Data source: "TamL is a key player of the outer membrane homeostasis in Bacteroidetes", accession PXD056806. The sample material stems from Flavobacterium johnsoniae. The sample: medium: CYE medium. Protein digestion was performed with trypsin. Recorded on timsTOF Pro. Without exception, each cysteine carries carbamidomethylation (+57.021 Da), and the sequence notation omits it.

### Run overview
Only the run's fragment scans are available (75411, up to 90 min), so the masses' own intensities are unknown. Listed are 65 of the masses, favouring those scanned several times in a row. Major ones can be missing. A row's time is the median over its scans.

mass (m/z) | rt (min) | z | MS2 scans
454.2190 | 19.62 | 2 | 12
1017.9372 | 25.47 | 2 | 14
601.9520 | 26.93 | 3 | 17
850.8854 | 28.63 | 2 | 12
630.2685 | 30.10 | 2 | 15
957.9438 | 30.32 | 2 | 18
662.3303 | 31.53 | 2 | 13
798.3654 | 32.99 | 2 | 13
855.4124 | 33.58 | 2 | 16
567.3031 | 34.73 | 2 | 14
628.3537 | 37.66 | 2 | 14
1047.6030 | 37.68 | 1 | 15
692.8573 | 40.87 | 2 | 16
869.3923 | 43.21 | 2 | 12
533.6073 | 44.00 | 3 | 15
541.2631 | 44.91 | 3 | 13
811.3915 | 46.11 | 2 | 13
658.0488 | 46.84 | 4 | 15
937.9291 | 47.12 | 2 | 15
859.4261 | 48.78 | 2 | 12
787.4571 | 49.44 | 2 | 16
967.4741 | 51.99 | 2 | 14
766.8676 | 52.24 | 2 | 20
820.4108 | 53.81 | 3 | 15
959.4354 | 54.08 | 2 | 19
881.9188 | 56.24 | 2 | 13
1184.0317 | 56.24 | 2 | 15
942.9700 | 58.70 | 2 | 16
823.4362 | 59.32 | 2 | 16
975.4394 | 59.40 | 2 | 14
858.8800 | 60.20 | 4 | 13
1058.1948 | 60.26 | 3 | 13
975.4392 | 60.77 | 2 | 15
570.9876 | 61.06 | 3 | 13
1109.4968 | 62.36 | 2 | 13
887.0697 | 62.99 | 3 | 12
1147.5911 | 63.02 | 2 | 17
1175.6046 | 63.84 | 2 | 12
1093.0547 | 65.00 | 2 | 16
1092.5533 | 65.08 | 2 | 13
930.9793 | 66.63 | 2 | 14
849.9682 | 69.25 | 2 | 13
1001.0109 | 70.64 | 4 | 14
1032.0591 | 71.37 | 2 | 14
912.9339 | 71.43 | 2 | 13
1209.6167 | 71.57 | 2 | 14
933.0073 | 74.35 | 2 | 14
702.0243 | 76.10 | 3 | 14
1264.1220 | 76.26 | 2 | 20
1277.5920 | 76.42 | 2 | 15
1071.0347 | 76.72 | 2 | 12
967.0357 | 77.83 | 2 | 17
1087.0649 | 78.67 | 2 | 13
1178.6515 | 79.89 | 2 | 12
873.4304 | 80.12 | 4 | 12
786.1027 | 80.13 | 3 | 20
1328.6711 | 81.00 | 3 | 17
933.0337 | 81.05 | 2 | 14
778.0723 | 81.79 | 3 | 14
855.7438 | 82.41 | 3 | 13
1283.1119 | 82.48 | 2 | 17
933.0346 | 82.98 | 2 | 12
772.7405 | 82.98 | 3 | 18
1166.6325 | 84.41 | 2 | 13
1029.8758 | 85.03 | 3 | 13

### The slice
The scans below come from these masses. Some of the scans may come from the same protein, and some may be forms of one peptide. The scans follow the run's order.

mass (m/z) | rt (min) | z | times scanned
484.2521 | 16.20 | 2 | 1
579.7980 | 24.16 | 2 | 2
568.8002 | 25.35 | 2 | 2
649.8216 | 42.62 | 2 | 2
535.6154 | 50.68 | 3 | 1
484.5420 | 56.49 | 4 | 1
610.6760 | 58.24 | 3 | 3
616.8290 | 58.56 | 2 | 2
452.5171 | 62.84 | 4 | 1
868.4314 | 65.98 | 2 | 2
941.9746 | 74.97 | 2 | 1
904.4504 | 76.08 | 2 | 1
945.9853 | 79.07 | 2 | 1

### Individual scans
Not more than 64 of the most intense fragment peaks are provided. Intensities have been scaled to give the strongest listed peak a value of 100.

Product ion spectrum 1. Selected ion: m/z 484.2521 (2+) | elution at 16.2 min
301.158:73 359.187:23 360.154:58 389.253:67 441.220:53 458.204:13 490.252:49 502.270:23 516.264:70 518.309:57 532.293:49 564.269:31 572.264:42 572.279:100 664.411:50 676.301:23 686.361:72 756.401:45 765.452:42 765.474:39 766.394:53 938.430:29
Ion assignments: y5 at 572.279; y7 at 756.401; y4-NH3 at 458.204
Top hit: NPALPDGQR, very likely, 90%
Source protein: Surface antigen (D15) (Fjoh_1900, A5FIP1)

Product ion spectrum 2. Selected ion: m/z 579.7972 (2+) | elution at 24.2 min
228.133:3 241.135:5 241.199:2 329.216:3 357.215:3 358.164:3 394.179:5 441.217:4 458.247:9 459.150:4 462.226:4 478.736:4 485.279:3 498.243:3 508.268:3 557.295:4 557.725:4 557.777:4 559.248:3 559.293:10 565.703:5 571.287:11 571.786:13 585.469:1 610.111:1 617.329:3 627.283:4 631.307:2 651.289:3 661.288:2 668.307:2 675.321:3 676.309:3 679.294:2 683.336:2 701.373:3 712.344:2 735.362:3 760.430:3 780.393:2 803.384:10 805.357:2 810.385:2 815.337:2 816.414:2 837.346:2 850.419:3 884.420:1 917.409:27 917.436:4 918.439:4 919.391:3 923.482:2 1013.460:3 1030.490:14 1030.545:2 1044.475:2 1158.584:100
Ion assignments: precursor at 1158.584; y7 at 917.409; y8 at 1030.490; precursor-NH3^2+ 13C at 571.786; precursor-NH3^2+ at 571.287; y4 at 559.293; y3 at 458.247; y3-NH3 at 441.217; b4 at 485.279; b3 at 357.215; y8-NH3 at 1013.460; a3 at 329.216; b7-H2O at 780.393; b6-H2O at 683.336
Top hit: KIDQDTPWR, near certain, 99%
Source protein: Iron complex outermembrane recepter protein (SAMN05444388_113106, A0A1M5UDH3)

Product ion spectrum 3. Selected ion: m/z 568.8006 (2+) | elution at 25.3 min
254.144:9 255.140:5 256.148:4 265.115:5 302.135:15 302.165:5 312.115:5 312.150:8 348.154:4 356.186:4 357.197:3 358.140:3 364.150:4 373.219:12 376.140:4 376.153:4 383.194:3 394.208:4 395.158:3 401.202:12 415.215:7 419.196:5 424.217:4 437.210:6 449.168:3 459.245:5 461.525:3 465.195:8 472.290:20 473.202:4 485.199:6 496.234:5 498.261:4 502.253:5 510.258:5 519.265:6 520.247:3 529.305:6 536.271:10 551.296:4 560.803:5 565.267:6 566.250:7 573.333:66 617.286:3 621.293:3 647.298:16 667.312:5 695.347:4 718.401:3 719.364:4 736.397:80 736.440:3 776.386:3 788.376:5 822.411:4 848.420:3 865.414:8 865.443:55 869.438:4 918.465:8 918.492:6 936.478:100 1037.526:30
Ion assignments: y8 at 936.478; y6 at 736.397; y5 at 573.333; y9 at 1037.526; y4 at 472.290; b6-H2O at 647.298; int. TAE at 302.135; y3 at 373.219; b4 at 401.202; int. TAEY at 465.195; y8-H2O at 918.465; y9^2+ at 519.265; y9-H2O^2+ at 510.258; y7-H2O^2+ at 424.217; y6-NH3 at 719.364; int. AEY at 364.150; y7-NH3 at 848.420; b4-H2O at 383.194
Top hit: VTAEYTVTPR, near certain, 99%
Source protein: Surface antigen (D15) (Fjoh_1900, A5FIP1)

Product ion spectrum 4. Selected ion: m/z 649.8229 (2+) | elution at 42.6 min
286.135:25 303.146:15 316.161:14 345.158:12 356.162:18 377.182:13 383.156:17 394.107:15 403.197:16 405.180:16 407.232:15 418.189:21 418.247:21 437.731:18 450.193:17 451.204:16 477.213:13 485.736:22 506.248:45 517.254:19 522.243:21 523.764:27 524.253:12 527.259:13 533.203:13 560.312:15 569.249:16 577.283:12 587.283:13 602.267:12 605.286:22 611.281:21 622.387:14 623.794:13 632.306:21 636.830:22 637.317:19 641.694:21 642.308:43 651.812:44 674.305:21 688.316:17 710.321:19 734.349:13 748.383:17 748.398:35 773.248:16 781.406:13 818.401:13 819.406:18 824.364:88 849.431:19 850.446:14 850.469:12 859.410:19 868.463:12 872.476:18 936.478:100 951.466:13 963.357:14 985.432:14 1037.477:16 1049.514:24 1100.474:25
Ion assignments: y8 at 936.478; y6 at 748.398; y9-H2O^2+ at 523.764; y7 at 849.431; b4 at 450.193; y4 at 560.312; y2-NH3 at 316.161; b3-H2O at 345.158; y9-NH3^2+ at 524.253
Top hit: FSQSTTSNLWK, very likely, 90%
Source protein: Iron complex outermembrane recepter protein (SAMN05444388_113106, A0A1M5UDH3)

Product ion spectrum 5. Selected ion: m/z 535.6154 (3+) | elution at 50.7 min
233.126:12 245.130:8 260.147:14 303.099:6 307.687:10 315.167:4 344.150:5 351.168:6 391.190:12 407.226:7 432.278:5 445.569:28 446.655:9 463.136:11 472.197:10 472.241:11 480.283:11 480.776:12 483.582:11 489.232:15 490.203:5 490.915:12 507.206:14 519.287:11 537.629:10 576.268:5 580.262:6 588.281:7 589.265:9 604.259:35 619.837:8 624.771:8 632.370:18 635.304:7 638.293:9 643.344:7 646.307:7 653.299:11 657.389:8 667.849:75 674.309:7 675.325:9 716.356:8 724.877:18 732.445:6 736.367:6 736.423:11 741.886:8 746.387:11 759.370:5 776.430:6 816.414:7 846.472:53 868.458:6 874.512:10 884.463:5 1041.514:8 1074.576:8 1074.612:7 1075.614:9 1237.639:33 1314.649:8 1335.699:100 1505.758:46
Ion assignments: y11^2+ at 667.849; y7 at 846.472; y13 at 1505.758; int. PYDLD at 604.259; y10 at 1237.639; y11^3+ at 445.569; y12^2+ at 724.877; y5 at 632.370; int. PYDL at 489.232; int. YDLD at 507.206; y4^2+ at 260.147; y3 at 391.190; y4 at 519.287; y8^2+ at 480.283; y12^3+ at 483.582; y5-H2O^2+ at 307.687; y9 at 1074.576; y12-NH3^2+ at 716.356; b4-NH3 at 351.168; b7 at 759.370
Top hit: VGNPYDLDVIKSER, near certain, 99%
Source protein: Surface antigen (D15) (Fjoh_1900, A5FIP1)

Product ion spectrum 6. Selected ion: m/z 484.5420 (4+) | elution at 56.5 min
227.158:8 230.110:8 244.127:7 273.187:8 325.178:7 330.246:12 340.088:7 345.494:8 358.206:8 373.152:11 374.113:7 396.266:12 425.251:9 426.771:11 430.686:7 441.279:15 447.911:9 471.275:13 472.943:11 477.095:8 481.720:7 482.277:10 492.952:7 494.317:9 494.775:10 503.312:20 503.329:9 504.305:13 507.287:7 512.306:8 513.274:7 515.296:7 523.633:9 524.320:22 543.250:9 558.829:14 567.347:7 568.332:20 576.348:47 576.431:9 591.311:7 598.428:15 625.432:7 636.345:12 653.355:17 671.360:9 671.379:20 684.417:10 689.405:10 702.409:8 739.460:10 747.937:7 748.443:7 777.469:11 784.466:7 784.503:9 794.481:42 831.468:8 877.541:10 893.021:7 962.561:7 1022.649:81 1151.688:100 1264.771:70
Ion assignments: y10 at 1151.688; y9 at 1022.649; y11 at 1264.771; y10^2+ at 576.348; b5-H2O at 524.320; y9-NH3^2+ at 503.312; b6 at 671.379; b6-H2O at 653.355; b4 at 441.279; y7^2+ at 426.771; y6 at 739.460; y3 at 358.206; y10-H2O^2+ at 567.347; y2-NH3 at 244.127; y13^2+ 13C at 748.443; b7 at 784.466; y13^2+ at 747.937
Top hit: KALQTELEGLLRPKPNK, very likely, 90%
Source protein: Surface antigen (D15) (Fjoh_1900, A5FIP1)

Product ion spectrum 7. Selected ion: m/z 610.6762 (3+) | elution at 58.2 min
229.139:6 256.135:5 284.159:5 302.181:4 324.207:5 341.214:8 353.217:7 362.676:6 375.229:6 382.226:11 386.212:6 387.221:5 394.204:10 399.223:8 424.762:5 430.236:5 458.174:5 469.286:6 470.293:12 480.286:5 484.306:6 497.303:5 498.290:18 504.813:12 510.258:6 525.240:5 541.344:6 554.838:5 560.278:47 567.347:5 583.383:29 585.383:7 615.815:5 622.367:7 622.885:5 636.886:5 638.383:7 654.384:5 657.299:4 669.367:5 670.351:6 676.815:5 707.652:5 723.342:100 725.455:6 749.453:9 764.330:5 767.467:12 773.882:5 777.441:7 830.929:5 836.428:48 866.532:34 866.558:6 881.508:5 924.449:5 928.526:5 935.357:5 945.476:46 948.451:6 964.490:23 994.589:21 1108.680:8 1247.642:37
Ion assignments: y6 at 723.342; y7 at 836.428; y5 at 560.278; y11 at 1247.642; b8 at 866.532; b5 at 583.383; y8 at 964.490; b9 at 994.589; int. KELV at 470.293; b7 at 767.467; b7-H2O at 749.453; b3-H2O at 353.217; y3 at 386.212; b7-H2O^2+ at 375.229; b4 at 484.306; b8-H2O^2+ at 424.762; y11-NH3^2+ at 615.815; int. VPS at 284.159
Top hit: IKELVPSVQLYSSNPR, near certain, 99%
Source protein: Iron complex outermembrane recepter protein (SAMN05444388_113106, A0A1M5UDH3)

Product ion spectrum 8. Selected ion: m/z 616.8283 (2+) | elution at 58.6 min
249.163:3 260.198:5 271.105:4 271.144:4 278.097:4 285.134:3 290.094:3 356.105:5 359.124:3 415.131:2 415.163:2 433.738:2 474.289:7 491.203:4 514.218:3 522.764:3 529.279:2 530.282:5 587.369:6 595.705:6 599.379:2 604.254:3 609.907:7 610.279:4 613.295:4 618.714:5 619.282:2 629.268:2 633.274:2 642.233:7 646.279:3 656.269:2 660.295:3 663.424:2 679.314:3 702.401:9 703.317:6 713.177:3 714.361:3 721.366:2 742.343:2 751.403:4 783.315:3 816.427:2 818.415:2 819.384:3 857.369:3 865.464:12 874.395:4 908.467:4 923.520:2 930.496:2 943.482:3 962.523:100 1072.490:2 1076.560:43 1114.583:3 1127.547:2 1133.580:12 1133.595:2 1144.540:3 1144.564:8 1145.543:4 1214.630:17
Against scan 5, this peptide measures about 372.18 Da lighter. Shifted by that mass: that scan's y7 to 474.289 (y4 here), y9 to 702.401 (y6 here), y10 to 865.464 (y7 here), y13 to 1133.580 (y10 here).
Ion assignments: y8 at 962.523; y9 at 1076.560; y10 at 1133.580; y7 at 865.464; y6 at 702.401; y4 at 474.289; y5 at 587.369; y9-NH3^2+ at 530.282; y2 at 260.198; b3 at 271.144; b8 at 874.395; b6 at 646.279; b8-NH3 at 857.369; b7-NH3 at 742.343; b6-NH3 at 629.268
Top hit: VGNPYDLDVIK, near certain, 99%
Source protein: Surface antigen (D15) (Fjoh_1900, A5FIP1)

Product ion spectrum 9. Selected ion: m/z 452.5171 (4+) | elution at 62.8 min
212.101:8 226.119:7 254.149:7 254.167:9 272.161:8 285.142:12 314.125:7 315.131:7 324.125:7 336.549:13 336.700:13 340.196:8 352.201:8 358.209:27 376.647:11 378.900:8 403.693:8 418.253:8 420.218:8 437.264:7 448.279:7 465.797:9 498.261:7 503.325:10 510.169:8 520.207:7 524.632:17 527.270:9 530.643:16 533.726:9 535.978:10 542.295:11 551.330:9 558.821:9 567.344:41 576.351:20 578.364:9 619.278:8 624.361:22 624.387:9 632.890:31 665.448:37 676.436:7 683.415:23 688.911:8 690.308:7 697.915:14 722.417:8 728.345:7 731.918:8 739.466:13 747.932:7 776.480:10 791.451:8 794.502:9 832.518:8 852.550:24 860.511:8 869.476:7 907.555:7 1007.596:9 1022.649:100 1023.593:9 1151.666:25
Relative to scan 6, this peptide measures about 128.10 Da lighter. The peaks in common include scan 6's y3, y6, y9, y10^2+ and y13^2+.
Ion assignments: y9 at 1022.649; y10-H2O^2+ at 567.344; y11^2+ at 632.890; y3 at 358.209; y7 at 852.550; y10^2+ at 576.351; y6 at 739.466; y11-NH3^2+ at 624.387; y12-NH3^2+ at 688.911; y3-H2O at 340.196; y7-NH3^2+ at 418.253; y6-NH3 at 722.417; y13^2+ at 747.932
Top hit: ALQTELEGLLRPKPNK, very likely, 90%
Source protein: Surface antigen (D15) (Fjoh_1900, A5FIP1)

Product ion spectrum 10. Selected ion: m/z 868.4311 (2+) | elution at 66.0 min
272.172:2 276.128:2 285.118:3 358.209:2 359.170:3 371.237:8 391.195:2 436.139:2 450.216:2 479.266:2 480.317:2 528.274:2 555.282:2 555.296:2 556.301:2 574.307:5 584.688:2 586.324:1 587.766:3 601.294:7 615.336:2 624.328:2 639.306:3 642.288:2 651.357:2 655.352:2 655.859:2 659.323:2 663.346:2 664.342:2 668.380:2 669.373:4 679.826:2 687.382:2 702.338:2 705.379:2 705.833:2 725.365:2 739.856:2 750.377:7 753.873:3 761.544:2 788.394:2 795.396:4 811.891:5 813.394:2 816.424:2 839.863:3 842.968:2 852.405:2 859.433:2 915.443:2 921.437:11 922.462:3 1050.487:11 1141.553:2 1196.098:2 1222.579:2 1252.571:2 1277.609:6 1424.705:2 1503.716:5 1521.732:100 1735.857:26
Ion assignments: y13 at 1521.732; precursor at 1735.857; y8 at 921.437; y9 at 1050.487; y3 at 371.237; int. PFNIE at 601.294; y6 at 750.377; y11 at 1277.609; y14^2+ at 811.891; y13-H2O at 1503.716; int. PFN at 359.170; y11^2+ at 639.306; b6-H2O at 668.380; precursor-H2O^2+ at 859.433; y2 at 272.172; y5 at 663.346; b5-H2O at 555.296
Top hit: ITPFNIEGNSEYVPR, near certain, 99%
Source protein: Surface antigen (D15) (Fjoh_1900, A5FIP1)

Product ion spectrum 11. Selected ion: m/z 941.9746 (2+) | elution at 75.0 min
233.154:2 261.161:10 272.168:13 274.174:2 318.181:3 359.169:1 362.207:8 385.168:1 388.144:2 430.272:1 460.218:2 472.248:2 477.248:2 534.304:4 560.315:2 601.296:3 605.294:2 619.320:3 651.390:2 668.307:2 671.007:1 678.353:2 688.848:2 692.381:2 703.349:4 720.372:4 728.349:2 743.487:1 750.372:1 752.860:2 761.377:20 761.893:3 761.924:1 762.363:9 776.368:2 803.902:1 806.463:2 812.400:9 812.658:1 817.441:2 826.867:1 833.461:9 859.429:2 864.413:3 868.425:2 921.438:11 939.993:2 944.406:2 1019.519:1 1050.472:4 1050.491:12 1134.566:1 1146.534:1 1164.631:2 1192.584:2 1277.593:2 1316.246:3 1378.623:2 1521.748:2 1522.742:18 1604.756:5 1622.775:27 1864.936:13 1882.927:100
Against scan 10, the neutral mass is about 147.09 Da heavier. Recurring here: scan 10's y2, y6, y8, y9, y11 and y13.
Ion assignments: precursor at 1882.927; y14 at 1622.775; y13^2+ at 761.377; y2 at 272.168; y9 at 1050.491; y8 at 921.438; b2 at 261.161; b7 at 833.461; b3 at 362.207; y14-H2O at 1604.756; b6 at 720.372; b6-NH3 at 703.349; y4 at 534.304; int. PFNIE at 601.296; y7 at 864.413; int. TPFN at 460.218; y11 at 1277.593; y13 at 1521.748; y15^2+ at 868.425; y13-NH3^2+ at 752.860; int. EGNS at 388.144; y15-H2O^2+ at 859.429; y10-NH3 at 1146.534; y6 at 750.372; int. PFN at 359.169; b9 at 1019.519
Top hit: FITPFNIEGNSEYVPR, near certain, 99%
Source protein: Surface antigen (D15) (Fjoh_1900, A5FIP1)

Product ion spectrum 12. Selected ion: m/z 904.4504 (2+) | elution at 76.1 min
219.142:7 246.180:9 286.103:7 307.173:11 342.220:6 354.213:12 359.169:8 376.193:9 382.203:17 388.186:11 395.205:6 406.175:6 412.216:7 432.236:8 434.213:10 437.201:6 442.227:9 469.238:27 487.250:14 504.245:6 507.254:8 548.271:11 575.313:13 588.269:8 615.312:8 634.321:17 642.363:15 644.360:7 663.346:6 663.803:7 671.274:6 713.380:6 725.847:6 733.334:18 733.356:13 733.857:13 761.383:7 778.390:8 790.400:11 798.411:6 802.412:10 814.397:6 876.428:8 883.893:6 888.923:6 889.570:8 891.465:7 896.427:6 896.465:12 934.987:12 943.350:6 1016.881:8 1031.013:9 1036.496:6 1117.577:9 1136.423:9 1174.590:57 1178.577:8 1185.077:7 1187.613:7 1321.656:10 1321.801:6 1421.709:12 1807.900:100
Ion assignments: precursor at 1807.900; y10 at 1174.590; b6-H2O at 469.238; b7 at 634.321; b6 at 487.250; y5 at 575.313; b5 at 388.186; y11 at 1321.656; y9 at 1117.577; y7 at 876.428; y6 at 761.383
Top hit: ASSAAVFGQIDWAITDR, very likely, 90%
Source protein: Iron complex outermembrane recepter protein (SAMN05444388_113106, A0A1M5UDH3)

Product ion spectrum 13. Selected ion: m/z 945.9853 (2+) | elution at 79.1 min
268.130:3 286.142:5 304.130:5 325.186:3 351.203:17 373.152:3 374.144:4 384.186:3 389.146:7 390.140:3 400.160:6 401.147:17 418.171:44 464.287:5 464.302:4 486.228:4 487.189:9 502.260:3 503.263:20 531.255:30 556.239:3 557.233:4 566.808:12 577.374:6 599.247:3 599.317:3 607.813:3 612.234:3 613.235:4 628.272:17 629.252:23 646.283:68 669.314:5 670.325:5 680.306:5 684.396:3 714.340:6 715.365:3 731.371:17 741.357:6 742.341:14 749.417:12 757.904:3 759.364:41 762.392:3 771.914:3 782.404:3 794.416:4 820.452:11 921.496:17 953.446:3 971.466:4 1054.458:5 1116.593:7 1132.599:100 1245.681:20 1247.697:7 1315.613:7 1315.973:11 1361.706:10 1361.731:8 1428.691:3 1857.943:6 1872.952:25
Ion assignments: no assignments
Top hit: unidentified

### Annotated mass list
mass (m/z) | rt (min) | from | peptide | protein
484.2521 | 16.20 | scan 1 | NPALPDGQR | Surface antigen (D15) (A5FIP1)
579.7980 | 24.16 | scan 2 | KIDQDTPWR | Iron complex outermembrane recepter protein (A0A1M5UDH3)
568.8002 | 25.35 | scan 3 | VTAEYTVTPR | Surface antigen (D15) (A5FIP1)
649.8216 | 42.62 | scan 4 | FSQSTTSNLWK | Iron complex outermembrane recepter protein (A0A1M5UDH3)
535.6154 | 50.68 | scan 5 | VGNPYDLDVIKSER | Surface antigen (D15) (A5FIP1)
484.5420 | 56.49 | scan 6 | KALQTELEGLLRPKPNK | Surface antigen (D15) (A5FIP1)
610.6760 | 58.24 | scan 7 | IKELVPSVQLYSSNPR | Iron complex outermembrane recepter protein (A0A1M5UDH3)
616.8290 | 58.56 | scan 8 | VGNPYDLDVIK | Surface antigen (D15) (A5FIP1)
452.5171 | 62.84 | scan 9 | ALQTELEGLLRPKPNK | Surface antigen (D15) (A5FIP1)
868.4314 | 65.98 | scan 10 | ITPFNIEGNSEYVPR | Surface antigen (D15) (A5FIP1)
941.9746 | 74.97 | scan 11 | FITPFNIEGNSEYVPR | Surface antigen (D15) (A5FIP1)
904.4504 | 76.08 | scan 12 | ASSAAVFGQIDWAITDR | Iron complex outermembrane recepter protein (A0A1M5UDH3)
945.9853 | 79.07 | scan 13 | unknown | -

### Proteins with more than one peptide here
- Scans 1, 3, 5, 6, 8, 9, 10 and 11: 8 peptides of Surface antigen (D15) (Fjoh_1900, A5FIP1). These scans cover residues 58-74, 150-159, 191-204, 430-445 and 736-744 of its 772 residues.
- Scans 2, 4, 7 and 12: 4 peptides of Iron complex outermembrane recepter protein (SAMN05444388_113106, A0A1M5UDH3). These scans cover residues 143-158, 364-372, 472-482 and 500-516 of its 848 residues.